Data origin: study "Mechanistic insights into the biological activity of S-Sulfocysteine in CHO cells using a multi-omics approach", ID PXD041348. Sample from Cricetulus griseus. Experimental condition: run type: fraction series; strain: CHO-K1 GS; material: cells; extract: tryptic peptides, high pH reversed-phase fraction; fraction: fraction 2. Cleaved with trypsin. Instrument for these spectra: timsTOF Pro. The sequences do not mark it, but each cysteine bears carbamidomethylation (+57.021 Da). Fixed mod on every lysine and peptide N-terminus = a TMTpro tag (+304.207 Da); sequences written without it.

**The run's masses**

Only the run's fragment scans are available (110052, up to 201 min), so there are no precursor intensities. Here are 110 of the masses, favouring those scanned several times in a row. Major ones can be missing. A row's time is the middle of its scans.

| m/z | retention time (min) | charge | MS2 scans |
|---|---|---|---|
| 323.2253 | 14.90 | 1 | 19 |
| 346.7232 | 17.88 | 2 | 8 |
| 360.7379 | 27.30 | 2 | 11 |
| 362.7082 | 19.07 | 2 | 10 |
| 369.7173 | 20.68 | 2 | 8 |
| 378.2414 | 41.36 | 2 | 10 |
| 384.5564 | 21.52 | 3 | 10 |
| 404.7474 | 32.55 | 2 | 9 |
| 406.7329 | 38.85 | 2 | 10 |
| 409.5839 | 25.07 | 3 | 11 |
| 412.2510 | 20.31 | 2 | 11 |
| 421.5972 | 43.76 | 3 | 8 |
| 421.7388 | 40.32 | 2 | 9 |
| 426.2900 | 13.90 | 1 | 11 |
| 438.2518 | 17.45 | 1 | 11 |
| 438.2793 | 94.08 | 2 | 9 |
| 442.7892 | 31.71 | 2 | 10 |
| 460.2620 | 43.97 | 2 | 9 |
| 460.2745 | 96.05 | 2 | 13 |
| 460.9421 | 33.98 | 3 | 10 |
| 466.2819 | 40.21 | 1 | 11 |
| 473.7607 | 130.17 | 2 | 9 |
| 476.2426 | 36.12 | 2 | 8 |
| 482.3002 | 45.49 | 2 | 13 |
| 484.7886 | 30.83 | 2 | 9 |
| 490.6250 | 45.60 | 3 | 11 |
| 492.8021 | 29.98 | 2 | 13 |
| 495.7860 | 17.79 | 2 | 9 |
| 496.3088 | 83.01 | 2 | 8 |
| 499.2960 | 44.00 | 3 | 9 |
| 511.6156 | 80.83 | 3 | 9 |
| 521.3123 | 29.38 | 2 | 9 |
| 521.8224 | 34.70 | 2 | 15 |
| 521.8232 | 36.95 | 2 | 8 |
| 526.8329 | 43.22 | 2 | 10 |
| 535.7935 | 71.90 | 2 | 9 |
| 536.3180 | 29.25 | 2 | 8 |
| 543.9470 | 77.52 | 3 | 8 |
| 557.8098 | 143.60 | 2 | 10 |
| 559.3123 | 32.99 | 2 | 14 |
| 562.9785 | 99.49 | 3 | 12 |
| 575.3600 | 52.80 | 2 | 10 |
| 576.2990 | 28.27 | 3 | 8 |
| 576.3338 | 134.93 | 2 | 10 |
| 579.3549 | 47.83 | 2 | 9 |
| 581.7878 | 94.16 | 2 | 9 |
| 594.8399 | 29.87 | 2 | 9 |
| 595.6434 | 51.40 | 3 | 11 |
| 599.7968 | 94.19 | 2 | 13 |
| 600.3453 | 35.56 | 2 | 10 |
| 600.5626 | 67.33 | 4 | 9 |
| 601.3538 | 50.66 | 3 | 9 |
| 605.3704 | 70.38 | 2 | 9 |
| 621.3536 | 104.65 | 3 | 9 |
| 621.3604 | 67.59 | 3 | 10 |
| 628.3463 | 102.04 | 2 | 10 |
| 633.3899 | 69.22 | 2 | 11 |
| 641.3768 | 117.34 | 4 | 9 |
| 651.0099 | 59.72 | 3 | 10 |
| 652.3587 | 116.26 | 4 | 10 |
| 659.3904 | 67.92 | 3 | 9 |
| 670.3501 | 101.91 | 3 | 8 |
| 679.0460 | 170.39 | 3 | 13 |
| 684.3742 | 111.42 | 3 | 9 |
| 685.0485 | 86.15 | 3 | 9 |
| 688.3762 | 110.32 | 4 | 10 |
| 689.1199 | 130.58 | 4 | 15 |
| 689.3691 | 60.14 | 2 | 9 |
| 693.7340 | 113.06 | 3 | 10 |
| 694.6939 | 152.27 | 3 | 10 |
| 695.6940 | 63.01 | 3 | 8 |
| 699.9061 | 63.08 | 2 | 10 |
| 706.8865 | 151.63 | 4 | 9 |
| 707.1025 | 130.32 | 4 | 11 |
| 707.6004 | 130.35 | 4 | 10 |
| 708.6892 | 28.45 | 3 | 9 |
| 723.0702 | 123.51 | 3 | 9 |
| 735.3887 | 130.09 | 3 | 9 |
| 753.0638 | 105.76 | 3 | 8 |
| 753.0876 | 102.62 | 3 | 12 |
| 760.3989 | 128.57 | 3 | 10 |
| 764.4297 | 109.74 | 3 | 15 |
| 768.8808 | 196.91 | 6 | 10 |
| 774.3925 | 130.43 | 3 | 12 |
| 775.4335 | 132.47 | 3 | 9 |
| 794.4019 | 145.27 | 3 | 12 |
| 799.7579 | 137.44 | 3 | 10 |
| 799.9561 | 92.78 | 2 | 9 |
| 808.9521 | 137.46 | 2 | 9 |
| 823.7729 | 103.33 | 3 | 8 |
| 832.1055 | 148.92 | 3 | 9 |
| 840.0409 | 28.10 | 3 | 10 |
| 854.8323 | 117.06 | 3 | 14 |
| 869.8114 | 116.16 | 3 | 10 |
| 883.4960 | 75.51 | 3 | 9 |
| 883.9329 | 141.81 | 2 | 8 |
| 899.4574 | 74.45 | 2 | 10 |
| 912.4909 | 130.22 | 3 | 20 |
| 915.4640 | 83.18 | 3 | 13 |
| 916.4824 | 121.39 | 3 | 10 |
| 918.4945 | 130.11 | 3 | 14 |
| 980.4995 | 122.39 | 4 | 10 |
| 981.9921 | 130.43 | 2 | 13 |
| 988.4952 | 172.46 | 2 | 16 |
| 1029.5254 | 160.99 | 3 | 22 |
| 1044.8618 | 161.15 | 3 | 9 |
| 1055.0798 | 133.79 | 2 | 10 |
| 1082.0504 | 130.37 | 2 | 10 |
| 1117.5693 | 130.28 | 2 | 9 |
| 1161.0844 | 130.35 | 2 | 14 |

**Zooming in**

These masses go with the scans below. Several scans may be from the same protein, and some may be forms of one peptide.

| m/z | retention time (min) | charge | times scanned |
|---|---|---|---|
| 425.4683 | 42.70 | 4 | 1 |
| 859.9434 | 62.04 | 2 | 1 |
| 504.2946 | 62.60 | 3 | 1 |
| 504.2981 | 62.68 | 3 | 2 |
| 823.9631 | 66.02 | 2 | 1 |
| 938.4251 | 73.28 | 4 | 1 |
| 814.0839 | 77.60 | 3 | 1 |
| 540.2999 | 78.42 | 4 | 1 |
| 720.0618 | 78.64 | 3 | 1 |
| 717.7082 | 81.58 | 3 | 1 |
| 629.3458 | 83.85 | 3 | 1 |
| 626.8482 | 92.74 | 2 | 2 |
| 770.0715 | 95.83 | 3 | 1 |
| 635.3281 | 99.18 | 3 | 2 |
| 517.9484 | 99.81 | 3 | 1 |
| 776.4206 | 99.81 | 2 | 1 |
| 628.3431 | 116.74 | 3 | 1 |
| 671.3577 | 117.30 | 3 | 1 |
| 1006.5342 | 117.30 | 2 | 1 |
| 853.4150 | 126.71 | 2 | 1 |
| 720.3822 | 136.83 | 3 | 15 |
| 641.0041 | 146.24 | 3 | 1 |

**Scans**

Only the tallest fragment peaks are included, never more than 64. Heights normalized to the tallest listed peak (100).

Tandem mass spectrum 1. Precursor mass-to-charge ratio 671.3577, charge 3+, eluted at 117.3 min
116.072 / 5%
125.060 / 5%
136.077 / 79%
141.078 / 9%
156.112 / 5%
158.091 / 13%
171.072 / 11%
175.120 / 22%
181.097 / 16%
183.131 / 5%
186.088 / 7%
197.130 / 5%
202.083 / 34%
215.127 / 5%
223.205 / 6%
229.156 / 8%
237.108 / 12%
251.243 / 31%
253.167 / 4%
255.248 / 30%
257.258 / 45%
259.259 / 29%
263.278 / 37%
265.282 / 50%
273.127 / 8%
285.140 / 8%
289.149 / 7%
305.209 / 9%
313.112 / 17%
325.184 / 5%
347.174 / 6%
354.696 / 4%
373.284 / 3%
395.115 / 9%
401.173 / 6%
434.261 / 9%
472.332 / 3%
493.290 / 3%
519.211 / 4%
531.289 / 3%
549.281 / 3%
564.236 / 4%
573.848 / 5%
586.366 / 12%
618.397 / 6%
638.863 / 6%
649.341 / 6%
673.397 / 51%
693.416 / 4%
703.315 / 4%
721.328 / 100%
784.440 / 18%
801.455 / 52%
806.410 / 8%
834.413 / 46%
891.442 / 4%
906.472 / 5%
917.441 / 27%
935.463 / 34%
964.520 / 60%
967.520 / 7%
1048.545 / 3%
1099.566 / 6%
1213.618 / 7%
Leading candidate: EDGDLTLYQSNAILR
Confidence: 99%
Ions assigned:
136.077,imm. Y
158.091,y(1)-NH3
175.120,y(1)
186.088,internal NA
202.083,internal SN
434.261,b(1)
549.281,b(2)
586.366,y(5)
673.397,y(6)
703.315,b(4)-H2O
721.328,b(4)
801.455,y(7)
834.413,b(5)
935.463,b(6)
964.520,y(8)
1048.545,b(7)

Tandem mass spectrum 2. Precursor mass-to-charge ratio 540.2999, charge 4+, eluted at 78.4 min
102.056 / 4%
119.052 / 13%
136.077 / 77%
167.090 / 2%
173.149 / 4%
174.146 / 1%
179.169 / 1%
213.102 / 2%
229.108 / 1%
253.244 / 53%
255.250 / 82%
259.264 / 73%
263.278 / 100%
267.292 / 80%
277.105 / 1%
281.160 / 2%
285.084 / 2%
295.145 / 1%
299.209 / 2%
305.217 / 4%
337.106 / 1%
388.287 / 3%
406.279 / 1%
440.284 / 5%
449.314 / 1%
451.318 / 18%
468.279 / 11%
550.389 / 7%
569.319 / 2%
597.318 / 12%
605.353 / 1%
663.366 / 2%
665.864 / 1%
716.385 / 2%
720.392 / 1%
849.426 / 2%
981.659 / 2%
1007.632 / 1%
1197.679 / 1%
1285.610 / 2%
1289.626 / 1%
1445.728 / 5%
Leading candidate: YEEGKDDYVK
Confidence: 99%
Ions assigned:
102.056,imm. E
136.077,imm. Y
440.284,a(1)
451.318,y(1)
468.279,b(1)
550.389,y(2)
569.319,a(2)
597.318,b(2)
605.353,internal GKD
663.366,internal KDD
665.864,b(6)(2+)
1197.679,b(5)-H2O
1445.728,b(7)

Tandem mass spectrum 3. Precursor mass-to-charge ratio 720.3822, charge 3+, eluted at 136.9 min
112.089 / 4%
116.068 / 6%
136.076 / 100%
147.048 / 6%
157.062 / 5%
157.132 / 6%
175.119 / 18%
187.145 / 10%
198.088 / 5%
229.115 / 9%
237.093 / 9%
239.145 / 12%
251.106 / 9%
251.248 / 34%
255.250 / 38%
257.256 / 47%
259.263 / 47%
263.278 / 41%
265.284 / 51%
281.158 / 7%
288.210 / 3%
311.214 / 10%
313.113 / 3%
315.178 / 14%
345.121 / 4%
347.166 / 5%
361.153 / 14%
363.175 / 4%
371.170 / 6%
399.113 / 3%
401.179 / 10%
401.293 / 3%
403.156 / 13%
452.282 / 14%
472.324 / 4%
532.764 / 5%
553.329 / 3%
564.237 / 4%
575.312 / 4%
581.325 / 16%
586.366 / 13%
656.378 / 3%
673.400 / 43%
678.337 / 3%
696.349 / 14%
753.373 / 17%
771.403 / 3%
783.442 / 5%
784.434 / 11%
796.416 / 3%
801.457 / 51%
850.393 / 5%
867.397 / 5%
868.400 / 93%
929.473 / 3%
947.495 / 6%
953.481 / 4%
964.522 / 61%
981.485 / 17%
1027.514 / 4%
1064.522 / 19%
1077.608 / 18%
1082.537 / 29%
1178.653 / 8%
Against scan 1, this peptide measures about 147.07 Da heavier. Shared peaks include scan 1's y(1), y(5), y(6), y(7) and y(8). Shifted by that mass: scan 1's b(1) to 581.325 (b(2) here), b(2) to 696.349 (b(3) here), b(4) to 868.400 (b(5) here), b(5) to 981.485 (b(6) here), b(6) to 1082.537 (b(7) here).
Leading candidate: FEDGDLTLYQSNAILR
Confidence: 99%
Ions assigned:
136.076,imm. Y
175.119,y(1)
401.179,internal QSNA
452.282,b(1)
472.324,y(4)
553.329,a(2)
581.325,b(2)
586.366,y(5)
656.378,y(6)-NH3
673.400,y(6)
678.337,b(3)-H2O
696.349,b(3)
753.373,b(4)
783.442,y(7)-H2O
784.434,y(7)-NH3
801.457,y(7)
850.393,b(5)-H2O
868.400,b(5)
947.495,y(8)-NH3
964.522,y(8)
981.485,b(6)
1064.522,b(7)-H2O
1077.608,y(9)
1082.537,b(7)
1178.653,y(10)

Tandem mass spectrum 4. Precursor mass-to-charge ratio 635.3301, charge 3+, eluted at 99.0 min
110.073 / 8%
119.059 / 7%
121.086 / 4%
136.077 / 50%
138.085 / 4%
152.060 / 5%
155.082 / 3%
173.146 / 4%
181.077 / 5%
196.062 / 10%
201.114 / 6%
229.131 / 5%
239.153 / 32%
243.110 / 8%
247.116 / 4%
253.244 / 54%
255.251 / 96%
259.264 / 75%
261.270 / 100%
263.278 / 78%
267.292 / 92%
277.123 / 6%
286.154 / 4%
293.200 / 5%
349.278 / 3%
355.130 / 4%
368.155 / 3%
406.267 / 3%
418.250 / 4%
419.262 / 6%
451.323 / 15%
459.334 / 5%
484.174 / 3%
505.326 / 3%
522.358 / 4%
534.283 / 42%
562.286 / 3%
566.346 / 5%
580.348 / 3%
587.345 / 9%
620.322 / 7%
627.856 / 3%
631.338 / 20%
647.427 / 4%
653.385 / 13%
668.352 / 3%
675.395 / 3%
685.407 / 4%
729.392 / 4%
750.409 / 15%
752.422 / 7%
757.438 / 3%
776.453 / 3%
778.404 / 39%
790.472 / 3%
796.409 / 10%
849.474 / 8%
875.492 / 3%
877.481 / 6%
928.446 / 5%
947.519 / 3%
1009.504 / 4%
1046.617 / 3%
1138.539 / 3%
Leading candidate: NDPFVVDCSDK
Confidence: 99%
Ions assigned:
419.262,b(1)
451.323,y(1)
534.283,b(2)
566.346,y(2)
631.338,b(3)
653.385,y(3)
778.404,b(4)
877.481,b(5)
928.446,y(5)
1009.504,y(6)-H2O

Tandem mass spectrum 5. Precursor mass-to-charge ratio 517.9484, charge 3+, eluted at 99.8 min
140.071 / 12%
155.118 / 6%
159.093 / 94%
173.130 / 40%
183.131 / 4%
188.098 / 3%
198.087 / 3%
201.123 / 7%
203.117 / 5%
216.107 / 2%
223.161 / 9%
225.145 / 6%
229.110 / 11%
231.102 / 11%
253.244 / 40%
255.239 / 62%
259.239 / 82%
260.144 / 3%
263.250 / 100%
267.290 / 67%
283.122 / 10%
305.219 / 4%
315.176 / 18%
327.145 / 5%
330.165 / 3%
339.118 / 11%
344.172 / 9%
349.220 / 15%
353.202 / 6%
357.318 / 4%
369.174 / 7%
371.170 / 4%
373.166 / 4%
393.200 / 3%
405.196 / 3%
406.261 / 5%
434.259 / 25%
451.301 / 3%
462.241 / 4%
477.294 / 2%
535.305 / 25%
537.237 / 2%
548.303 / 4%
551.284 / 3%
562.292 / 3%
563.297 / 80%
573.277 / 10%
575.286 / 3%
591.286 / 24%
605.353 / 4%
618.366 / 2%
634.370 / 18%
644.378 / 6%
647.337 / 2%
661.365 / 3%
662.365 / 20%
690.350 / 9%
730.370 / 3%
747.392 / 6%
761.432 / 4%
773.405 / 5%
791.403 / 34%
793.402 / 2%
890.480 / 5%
Leading candidate: EEVVTVETWR
Confidence: 99%
Ions assigned:
159.093,imm. W
330.165,internal TVE
344.172,y(2)-NH3
406.261,a(1)
434.259,b(1)
462.241,y(3)
535.305,a(2)
551.284,y(9)-NH3(2+)
563.297,b(2)
573.277,y(4)-H2O
591.286,y(4)
634.370,a(3)
662.365,b(3)
690.350,y(5)
761.432,b(4)
791.403,y(6)
890.480,y(7)

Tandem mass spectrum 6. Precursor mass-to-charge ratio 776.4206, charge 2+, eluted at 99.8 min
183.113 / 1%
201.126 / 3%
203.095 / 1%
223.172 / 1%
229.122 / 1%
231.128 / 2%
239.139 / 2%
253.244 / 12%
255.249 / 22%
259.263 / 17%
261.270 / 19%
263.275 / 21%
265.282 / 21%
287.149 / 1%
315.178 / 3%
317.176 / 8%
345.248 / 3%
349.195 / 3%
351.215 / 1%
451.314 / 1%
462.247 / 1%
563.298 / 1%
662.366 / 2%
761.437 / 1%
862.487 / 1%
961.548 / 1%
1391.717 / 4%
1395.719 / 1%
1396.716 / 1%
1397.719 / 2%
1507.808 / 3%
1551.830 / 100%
The same neutral mass as scan 5, in a different charge state and at about the same time. Shared peaks include scan 5's b(2), b(3), b(4) and y(3).
Leading candidate: EEVVTVETWR
Confidence: 90%
Ions assigned:
462.247,y(3)
563.298,b(2)
662.366,b(3)
761.437,b(4)
862.487,b(5)
961.548,b(6)
1551.830,p

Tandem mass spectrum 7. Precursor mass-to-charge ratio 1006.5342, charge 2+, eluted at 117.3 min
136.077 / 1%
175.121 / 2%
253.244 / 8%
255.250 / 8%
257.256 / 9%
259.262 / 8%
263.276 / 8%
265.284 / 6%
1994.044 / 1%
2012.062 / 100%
Leading candidate: EDGDLTLYQSNAILR
Confidence: 60%
Ions assigned:
136.077,imm. Y
175.121,y(1)
2012.062,p

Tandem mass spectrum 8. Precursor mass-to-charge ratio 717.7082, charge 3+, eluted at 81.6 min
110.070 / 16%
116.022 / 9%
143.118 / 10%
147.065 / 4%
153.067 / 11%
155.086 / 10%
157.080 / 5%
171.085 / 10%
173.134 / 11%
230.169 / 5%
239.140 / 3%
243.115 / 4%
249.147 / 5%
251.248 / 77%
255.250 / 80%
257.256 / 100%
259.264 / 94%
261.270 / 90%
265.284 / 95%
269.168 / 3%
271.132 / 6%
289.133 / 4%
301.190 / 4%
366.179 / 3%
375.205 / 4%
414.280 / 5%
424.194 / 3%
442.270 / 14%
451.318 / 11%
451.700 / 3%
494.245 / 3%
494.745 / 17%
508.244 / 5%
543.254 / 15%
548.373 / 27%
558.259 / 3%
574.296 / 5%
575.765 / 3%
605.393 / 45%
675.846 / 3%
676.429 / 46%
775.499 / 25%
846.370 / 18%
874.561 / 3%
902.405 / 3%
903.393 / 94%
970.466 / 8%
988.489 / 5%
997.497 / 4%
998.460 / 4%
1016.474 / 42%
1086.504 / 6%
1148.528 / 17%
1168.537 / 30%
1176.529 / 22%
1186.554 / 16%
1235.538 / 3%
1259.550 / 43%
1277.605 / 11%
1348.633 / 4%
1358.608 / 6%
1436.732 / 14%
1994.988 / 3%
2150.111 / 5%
Leading candidate: HCEDGICTVVAGPK
Confidence: 99%
Ions assigned:
110.070,imm. H
366.179,b(3)(2+)
414.280,a(1)
442.270,b(1)
451.318,y(1)
548.373,y(2)
605.393,y(3)
676.429,y(4)
775.499,y(5)
846.370,b(4)
874.561,y(6)
903.393,b(5)
998.460,b(6)-H2O
1016.474,b(6)
1259.550,b(8)-H2O
1358.608,b(9)-H2O

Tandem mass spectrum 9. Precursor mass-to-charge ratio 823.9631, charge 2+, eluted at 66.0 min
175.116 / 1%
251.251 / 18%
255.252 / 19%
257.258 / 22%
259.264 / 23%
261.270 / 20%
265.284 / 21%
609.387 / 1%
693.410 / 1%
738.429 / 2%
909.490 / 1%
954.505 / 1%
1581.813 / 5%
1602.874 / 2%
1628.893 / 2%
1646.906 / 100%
Leading candidate: SSTLTDEGTK
Confidence: 90%
Ions assigned:
609.387,y(3)
693.410,b(4)
738.429,y(4)
909.490,b(6)
954.505,y(6)
1646.906,p

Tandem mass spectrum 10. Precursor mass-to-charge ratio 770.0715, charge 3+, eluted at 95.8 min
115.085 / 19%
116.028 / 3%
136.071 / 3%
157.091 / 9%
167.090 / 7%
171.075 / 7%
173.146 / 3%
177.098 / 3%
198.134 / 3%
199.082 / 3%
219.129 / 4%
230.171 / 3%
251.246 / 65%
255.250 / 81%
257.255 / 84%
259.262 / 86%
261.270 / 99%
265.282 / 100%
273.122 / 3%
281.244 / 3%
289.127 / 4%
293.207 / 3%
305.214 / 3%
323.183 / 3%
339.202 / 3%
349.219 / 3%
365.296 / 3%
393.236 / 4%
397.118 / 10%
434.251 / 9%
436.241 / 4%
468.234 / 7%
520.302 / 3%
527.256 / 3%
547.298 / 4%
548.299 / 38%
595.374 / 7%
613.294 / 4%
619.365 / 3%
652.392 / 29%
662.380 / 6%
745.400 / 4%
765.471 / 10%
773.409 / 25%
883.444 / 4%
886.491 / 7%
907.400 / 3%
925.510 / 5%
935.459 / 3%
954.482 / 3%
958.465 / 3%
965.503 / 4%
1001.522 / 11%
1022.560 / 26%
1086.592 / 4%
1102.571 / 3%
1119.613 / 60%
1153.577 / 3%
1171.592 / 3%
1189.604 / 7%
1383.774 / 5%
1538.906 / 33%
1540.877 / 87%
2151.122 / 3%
Leading candidate: ENPQLDTSPPCLGGSK
Confidence: 99%
Ions assigned:
305.214,tag ion
339.202,internal PQL
434.251,b(1)
520.302,a(2)
548.299,b(2)
595.374,y(3)
652.392,y(4)
765.471,y(5)
773.409,b(4)
886.491,b(5)
925.510,y(6)
1001.522,b(6)
1022.560,y(7)
1102.571,b(7)
1119.613,y(8)
1171.592,b(8)-H2O
1189.604,b(8)

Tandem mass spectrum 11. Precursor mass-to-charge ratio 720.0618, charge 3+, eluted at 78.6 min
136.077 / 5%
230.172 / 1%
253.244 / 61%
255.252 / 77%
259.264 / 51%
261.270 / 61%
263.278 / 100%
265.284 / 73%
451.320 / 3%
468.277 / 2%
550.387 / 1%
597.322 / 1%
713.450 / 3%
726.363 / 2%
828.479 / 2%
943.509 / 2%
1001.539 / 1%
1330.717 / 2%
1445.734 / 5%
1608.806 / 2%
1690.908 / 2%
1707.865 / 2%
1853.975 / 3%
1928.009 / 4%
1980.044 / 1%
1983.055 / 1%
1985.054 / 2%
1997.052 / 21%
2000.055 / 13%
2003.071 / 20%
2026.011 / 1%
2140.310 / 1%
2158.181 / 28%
Same neutral mass as scan 2, in a different charge state and at about the same time. Recurring here: that scan's b(1), b(2), b(7), y(1) and y(2).
Leading candidate: YEEGKDDYVK
Confidence: 90%
Ions assigned:
136.077,imm. Y
451.320,y(1)
468.277,b(1)
550.387,y(2)
597.322,b(2)
713.450,y(3)
726.363,b(3)
828.479,y(4)
943.509,y(5)
1330.717,b(6)
1445.734,b(7)
1608.806,b(8)
1690.908,y(9)
1707.865,b(9)
2158.181,p

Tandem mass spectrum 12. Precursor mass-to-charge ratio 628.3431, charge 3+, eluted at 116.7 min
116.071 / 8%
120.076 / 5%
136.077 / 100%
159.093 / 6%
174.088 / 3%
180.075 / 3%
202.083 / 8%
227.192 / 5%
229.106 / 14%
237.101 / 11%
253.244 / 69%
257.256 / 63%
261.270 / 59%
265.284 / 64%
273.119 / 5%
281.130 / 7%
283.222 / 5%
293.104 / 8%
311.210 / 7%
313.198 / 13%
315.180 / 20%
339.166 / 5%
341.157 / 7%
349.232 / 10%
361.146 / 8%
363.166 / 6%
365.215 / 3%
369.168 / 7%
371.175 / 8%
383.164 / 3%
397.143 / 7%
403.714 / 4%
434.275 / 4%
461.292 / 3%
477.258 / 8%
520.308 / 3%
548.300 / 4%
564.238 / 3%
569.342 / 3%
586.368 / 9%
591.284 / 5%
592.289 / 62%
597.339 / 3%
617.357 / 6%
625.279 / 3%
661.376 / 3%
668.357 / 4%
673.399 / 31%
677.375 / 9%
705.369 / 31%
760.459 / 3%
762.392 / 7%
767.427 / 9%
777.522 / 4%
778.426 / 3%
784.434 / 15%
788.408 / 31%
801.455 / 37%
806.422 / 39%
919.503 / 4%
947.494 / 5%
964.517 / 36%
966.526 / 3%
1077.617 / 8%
Relative to scan 1, this peptide measures about 129.04 Da lighter. The peaks in common include scan 1's y(5), y(6), y(7) and y(8). Shifted by that mass: scan 1's b(4) to 592.289 (b(3) here), b(5) to 705.369 (b(4) here), b(6) to 806.422 (b(5) here), b(7) to 919.503 (b(6) here).
Leading candidate: DGDLTLYQSNAILR
Confidence: 70%
Alternatives: DGDITLYQSNAILR (confidence 30%)
The sequence fits with Ile and with Leu.
Ions assigned for the first candidate:
136.077,imm. Y
174.088,internal SN-CO
202.083,internal SN
273.119,internal SNA
477.258,b(2)
569.342,y(5)-NH3
586.368,y(5)
592.289,b(3)
673.399,y(6)
677.375,a(4)
705.369,b(4)
778.426,a(5)
784.434,y(7)-NH3
788.408,b(5)-H2O
801.455,y(7)
806.422,b(5)
919.503,b(6)
947.494,y(8)-NH3
964.517,y(8)
1077.617,y(9)

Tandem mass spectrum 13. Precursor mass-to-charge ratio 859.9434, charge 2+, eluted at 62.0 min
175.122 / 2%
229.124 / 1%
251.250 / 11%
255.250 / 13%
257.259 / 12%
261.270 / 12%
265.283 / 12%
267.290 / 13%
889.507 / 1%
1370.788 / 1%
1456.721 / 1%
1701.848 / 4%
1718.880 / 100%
Leading candidate: AAQLSNPCTEPAR
Confidence: 60%
Ions assigned:
175.122,y(1)
889.507,b(6)
1456.721,b(11)-NH3
1718.880,p

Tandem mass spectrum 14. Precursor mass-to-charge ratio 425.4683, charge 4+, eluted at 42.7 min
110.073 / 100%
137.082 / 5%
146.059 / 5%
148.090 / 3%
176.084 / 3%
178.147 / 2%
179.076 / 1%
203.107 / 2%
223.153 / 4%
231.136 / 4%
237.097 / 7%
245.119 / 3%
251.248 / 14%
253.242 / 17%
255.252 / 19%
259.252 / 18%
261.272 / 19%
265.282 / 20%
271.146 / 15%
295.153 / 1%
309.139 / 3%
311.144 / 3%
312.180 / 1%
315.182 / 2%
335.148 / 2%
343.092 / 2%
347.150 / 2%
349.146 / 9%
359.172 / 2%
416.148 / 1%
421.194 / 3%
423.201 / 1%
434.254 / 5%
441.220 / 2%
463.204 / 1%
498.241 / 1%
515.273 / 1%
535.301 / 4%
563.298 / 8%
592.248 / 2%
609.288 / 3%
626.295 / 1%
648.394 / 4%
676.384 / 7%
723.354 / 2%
Leading candidate: EELHYPQGEHR
Confidence: 98%
Ions assigned:
110.073,imm. H
295.153,y(2)-NH3
312.180,y(2)
434.254,b(1)
441.220,y(3)
498.241,y(4)
535.301,a(2)
563.298,b(2)
626.295,y(5)
648.394,a(3)
676.384,b(3)
723.354,y(6)

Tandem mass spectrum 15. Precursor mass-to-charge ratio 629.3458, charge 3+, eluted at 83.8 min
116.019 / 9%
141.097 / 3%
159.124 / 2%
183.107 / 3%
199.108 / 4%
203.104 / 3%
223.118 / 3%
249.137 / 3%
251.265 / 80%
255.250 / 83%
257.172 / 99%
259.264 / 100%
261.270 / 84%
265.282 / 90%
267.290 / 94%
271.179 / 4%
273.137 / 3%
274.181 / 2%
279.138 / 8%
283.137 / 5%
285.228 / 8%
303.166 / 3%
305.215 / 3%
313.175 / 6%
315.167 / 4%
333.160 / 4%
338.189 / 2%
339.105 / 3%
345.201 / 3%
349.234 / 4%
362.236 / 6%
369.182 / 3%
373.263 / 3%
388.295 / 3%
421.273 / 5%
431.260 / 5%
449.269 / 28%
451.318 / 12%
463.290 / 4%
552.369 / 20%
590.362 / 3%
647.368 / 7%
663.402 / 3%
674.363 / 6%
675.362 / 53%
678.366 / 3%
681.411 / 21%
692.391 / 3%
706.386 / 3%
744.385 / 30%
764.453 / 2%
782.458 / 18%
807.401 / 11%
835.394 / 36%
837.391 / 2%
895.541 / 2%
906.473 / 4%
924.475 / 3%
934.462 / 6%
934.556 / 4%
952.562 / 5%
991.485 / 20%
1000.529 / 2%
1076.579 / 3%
Leading candidate: GSPECVGLTETK
Confidence: 99%
Ions assigned:
305.215,tag ion
362.236,b(1)
421.273,a(2)
431.260,b(2)-H2O
449.269,b(2)
451.318,y(1)
552.369,y(2)
647.368,a(4)
663.402,y(3)-H2O
675.362,b(4)
681.411,y(3)
764.453,y(4)-H2O
782.458,y(4)
807.401,a(5)
835.394,b(5)
895.541,y(5)
906.473,a(6)
934.462,b(6)
934.556,y(6)-H2O
952.562,y(6)
991.485,b(7)

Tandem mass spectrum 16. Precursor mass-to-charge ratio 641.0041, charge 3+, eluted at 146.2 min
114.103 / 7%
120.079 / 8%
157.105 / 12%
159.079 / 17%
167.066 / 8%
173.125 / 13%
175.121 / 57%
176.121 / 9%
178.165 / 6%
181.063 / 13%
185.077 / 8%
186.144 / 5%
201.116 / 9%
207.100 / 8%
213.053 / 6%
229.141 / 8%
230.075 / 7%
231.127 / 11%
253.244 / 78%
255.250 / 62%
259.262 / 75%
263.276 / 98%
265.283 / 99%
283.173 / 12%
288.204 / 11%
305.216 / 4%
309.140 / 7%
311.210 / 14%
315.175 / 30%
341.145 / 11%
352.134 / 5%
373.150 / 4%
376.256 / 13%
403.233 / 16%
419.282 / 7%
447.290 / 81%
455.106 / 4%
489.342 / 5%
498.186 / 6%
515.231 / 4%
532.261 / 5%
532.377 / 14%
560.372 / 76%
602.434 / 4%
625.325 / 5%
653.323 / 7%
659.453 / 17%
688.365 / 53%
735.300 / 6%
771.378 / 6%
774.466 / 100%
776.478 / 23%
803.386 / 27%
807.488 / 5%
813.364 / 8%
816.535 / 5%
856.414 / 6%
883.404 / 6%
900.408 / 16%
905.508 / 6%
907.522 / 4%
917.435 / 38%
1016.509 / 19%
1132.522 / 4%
Leading candidate: AALVDMVNDGVEDLR
Confidence: 99%
Ions assigned:
175.121,y(1)
288.204,y(2)
305.216,tag ion
376.256,b(1)
403.233,y(3)
447.290,b(2)
532.377,a(3)
560.372,b(3)
659.453,b(4)
688.365,y(6)
774.466,b(5)
803.386,y(7)
900.408,y(8)-NH3
905.508,b(6)
917.435,y(8)
1016.509,y(9)

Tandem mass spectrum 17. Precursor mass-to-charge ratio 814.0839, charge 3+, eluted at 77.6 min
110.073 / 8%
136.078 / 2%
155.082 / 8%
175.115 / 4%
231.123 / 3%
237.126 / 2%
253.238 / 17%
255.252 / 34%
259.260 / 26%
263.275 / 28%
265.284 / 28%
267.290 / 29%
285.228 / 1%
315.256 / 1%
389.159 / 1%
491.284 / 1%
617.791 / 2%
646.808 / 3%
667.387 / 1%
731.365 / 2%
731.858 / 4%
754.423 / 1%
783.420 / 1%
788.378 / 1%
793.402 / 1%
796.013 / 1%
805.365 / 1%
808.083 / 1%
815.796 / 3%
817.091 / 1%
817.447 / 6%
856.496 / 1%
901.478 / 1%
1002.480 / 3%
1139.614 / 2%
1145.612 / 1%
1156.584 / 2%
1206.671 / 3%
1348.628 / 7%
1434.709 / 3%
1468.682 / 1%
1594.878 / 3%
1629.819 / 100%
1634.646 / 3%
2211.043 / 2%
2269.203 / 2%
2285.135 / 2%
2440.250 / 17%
Leading candidate: YVCEGPSHGGLPGASSEK
Confidence: 90%
Ions assigned:
110.073,imm. H
136.078,imm. Y
617.791,b(8)(2+)
667.387,y(3)
731.365,b(11)(2+)
754.423,y(4)
808.083,p-H2O(3+)
1206.671,y(10)
1348.628,b(10)
2440.250,p

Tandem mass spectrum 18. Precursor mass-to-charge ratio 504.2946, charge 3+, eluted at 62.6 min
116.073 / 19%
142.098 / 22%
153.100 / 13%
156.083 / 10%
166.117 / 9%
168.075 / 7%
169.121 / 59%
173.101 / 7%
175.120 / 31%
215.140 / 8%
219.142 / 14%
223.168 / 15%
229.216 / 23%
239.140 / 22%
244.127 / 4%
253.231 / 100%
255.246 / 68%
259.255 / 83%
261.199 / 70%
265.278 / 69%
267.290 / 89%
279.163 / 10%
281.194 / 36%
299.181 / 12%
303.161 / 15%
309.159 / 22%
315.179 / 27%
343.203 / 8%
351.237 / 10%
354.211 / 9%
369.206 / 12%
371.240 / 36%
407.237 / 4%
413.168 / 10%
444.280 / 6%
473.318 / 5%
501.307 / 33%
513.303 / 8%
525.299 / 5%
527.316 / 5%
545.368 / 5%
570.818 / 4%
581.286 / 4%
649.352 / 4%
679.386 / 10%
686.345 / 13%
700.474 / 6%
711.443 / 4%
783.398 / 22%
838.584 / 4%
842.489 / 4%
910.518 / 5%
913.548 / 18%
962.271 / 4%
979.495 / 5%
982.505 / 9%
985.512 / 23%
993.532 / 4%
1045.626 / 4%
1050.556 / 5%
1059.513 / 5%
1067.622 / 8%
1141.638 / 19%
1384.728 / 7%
Leading candidate: RGPLPAEDPVR
Confidence: 90%
Ions assigned:
175.120,y(1)
354.211,y(3)-NH3
371.240,y(3)
501.307,b(2)-NH3
513.303,b(7)(2+)
570.818,b(8)(2+)
686.345,y(6)
711.443,b(4)-NH3
783.398,y(7)
993.532,y(9)
1050.556,y(10)

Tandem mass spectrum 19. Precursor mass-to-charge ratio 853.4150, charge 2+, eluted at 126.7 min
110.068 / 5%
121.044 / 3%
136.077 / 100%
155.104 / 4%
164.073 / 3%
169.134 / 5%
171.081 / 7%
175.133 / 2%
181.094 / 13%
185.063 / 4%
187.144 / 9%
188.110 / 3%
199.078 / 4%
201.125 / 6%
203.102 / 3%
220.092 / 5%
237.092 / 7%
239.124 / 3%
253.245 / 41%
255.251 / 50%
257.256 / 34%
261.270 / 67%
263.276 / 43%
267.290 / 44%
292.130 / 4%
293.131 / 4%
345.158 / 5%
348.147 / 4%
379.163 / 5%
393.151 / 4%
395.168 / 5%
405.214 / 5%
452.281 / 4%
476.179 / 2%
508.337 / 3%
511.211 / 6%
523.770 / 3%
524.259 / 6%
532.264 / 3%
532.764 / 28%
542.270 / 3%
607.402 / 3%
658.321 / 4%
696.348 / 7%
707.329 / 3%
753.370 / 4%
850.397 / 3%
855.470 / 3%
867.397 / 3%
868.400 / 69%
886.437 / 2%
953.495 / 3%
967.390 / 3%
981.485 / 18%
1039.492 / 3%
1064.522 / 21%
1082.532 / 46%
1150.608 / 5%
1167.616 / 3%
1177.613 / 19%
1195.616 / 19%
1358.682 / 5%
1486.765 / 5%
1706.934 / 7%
Compared with scan 3, this peptide measures about 453.31 Da lighter. Shared peaks include that scan's b(1), b(3), b(4), b(5), b(6) and b(7). Moved by the same mass: scan 3's y(6) to 220.092 (y(2) here), y(7) to 348.147 (y(3) here), y(8) to 511.211 (y(4) here).
Leading candidate: FEDGDLTLYQSN
Confidence: 99%
Ions assigned:
136.077,imm. Y
220.092,y(2)
292.130,internal YQ
348.147,y(3)
379.163,internal YQS
405.214,internal LYQ
452.281,b(1)
511.211,y(4)
696.348,b(3)
707.329,y(6)-H2O
753.370,b(4)
850.397,b(5)-H2O
868.400,b(5)
981.485,b(6)
1064.522,b(7)-H2O
1082.532,b(7)
1167.616,a(8)
1177.613,b(8)-H2O
1195.616,b(8)
1358.682,b(9)

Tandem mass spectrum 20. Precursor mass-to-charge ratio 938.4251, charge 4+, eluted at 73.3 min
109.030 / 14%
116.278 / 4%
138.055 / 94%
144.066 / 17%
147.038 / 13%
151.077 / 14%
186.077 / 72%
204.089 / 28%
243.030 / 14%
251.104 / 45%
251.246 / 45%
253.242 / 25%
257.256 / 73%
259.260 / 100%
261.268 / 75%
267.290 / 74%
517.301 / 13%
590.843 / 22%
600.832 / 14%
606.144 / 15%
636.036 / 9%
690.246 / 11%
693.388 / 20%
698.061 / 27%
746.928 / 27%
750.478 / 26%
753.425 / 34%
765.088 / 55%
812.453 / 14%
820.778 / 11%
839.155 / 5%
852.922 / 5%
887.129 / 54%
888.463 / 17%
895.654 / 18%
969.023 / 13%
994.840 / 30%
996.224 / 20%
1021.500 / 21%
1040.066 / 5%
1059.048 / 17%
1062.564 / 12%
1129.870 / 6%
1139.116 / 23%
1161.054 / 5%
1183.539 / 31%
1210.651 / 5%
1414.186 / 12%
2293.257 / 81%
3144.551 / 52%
Leading candidate: no confident match

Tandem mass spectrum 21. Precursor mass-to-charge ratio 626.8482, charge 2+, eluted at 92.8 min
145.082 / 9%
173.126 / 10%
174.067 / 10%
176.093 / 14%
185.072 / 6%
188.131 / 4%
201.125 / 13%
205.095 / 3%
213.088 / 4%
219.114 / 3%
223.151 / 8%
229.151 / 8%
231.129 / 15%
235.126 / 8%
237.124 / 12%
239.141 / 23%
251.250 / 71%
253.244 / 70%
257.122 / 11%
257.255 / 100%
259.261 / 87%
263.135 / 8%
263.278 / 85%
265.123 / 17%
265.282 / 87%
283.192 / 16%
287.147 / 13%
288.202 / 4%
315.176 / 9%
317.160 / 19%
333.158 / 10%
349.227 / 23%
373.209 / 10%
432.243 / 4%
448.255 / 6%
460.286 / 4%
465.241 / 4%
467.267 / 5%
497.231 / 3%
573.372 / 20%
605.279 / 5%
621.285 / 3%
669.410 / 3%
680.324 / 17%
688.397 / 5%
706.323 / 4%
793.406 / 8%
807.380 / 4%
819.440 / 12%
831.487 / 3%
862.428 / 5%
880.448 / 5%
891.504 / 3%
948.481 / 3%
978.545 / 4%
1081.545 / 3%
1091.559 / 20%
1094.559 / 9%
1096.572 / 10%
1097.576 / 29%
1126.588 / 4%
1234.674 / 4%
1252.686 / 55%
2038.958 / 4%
Leading candidate: EMDLSVVR
Confidence: 90%
Ions assigned:
460.286,y(4)
573.372,y(5)
680.324,b(3)
688.397,y(6)
793.406,b(4)
819.440,y(7)
862.428,b(5)-H2O
880.448,b(5)
1252.686,p

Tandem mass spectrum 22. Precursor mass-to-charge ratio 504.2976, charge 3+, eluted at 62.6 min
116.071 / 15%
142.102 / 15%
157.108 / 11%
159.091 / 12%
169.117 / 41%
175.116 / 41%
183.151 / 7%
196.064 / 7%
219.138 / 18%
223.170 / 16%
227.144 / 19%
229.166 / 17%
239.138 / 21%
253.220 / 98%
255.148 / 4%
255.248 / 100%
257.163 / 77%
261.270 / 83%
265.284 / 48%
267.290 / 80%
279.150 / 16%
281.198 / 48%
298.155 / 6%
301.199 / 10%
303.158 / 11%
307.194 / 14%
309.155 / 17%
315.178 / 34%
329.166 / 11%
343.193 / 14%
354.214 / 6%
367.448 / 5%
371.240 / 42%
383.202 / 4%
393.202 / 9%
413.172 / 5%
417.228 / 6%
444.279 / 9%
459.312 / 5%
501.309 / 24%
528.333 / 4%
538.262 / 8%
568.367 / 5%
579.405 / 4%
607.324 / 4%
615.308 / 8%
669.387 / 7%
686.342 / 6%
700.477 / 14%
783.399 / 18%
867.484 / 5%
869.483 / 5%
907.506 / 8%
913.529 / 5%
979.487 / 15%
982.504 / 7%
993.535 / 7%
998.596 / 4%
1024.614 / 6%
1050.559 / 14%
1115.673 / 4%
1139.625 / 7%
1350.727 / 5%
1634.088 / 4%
Same precursor as scan 18 and at about the same time. Shared peaks include that scan's y(1), y(3), y(6), y(7), y(9) and y(10).
Leading candidate: RGPLPAEDPVR
Confidence: 90%
Ions assigned:
157.108,y(1)-H2O
175.116,y(1)
257.163,y(2)-NH3
354.214,y(3)-NH3
371.240,y(3)
383.202,y(7)-H2O(2+)
501.309,b(2)-NH3
615.308,y(5)
686.342,y(6)
783.399,y(7)
993.535,y(9)
1050.559,y(10)

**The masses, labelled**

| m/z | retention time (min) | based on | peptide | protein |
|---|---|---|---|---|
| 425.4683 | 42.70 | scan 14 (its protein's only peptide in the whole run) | EELHYPQGEHR | Rcn2 (rests on one peptide) |
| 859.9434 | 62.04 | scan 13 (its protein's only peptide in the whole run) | AAQLSNPCTEPAR (uncertain) | Arhgap29, if the peptide is right (rests on one peptide) |
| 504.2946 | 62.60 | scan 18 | RGPLPAEDPVR | Plectin (A0A8C2MMF7) |
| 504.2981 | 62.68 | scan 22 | RGPLPAEDPVR | Plectin (A0A8C2MMF7) |
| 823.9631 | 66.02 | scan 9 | SSTLTDEGTK | Arid1a |
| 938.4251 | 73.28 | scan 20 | not assigned | - |
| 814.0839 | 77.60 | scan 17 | YVCEGPSHGGLPGASSEK | Nuclear factor NF-kappa-B p105 subunit (A0A061IK11) |
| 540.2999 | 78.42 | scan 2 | YEEGKDDYVK | Glutathione S-transferase (G3I3Y6) |
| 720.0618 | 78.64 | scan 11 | YEEGKDDYVK | Glutathione S-transferase (G3I3Y6) |
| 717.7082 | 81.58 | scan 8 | HCEDGICTVVAGPK | Nuclear factor NF-kappa-B p105 subunit (A0A061IK11) |
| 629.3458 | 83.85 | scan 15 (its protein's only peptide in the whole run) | GSPECVGLTETK | Stim2 (rests on one peptide) |
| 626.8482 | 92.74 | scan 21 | EMDLSVVR | Nuclear factor NF-kappa-B p105 subunit (A0A061IK11) |
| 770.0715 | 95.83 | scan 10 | ENPQLDTSPPCLGGSK | Bola1 |
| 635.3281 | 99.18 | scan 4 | NDPFVVDCSDK | Arid1a |
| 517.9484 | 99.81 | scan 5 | EEVVTVETWR | Glutathione S-transferase (G3I3Y6) |
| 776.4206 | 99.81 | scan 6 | EEVVTVETWR | Glutathione S-transferase (G3I3Y6) |
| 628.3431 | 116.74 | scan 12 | DGDLTLYQSNAILR (I or L uncertain) | Glutathione S-transferase (G3I3Y6) |
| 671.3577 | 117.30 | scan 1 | EDGDLTLYQSNAILR | Glutathione S-transferase (G3I3Y6) |
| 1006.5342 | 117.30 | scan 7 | EDGDLTLYQSNAILR (uncertain) | Glutathione S-transferase (G3I3Y6), if the peptide is right |
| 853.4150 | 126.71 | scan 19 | FEDGDLTLYQSN | Glutathione S-transferase (G3I3Y6) |
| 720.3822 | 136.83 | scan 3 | FEDGDLTLYQSNAILR | Glutathione S-transferase (G3I3Y6) |
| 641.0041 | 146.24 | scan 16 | AALVDMVNDGVEDLR | Glutathione S-transferase (G3I3Y6) |

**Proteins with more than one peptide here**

- Scans 1, 2, 3, 5, 6, 11, 12, 16 and 19: 7 peptides of Glutathione S-transferase (I79_018157, G3I3Y6). These scans cover residues 42-51, 67-82, 98-112 and 123-132 of its 221 residues. Scan 7 may belong here too.
- Scans 4 and 9: 2 peptides of AT-rich interaction domain 1A (Arid1a, A0A8C2N3K2). These scans cover residues 1824-1834 and 1923-1932 of its 2289 residues.
- Scans 8, 17 and 21: 3 peptides of Nuclear factor NF-kappa-B p105 subunit (H671_1g2191, A0A061IK11). These scans cover residues 223-240, 281-294 and 370-377 of its 1137 residues.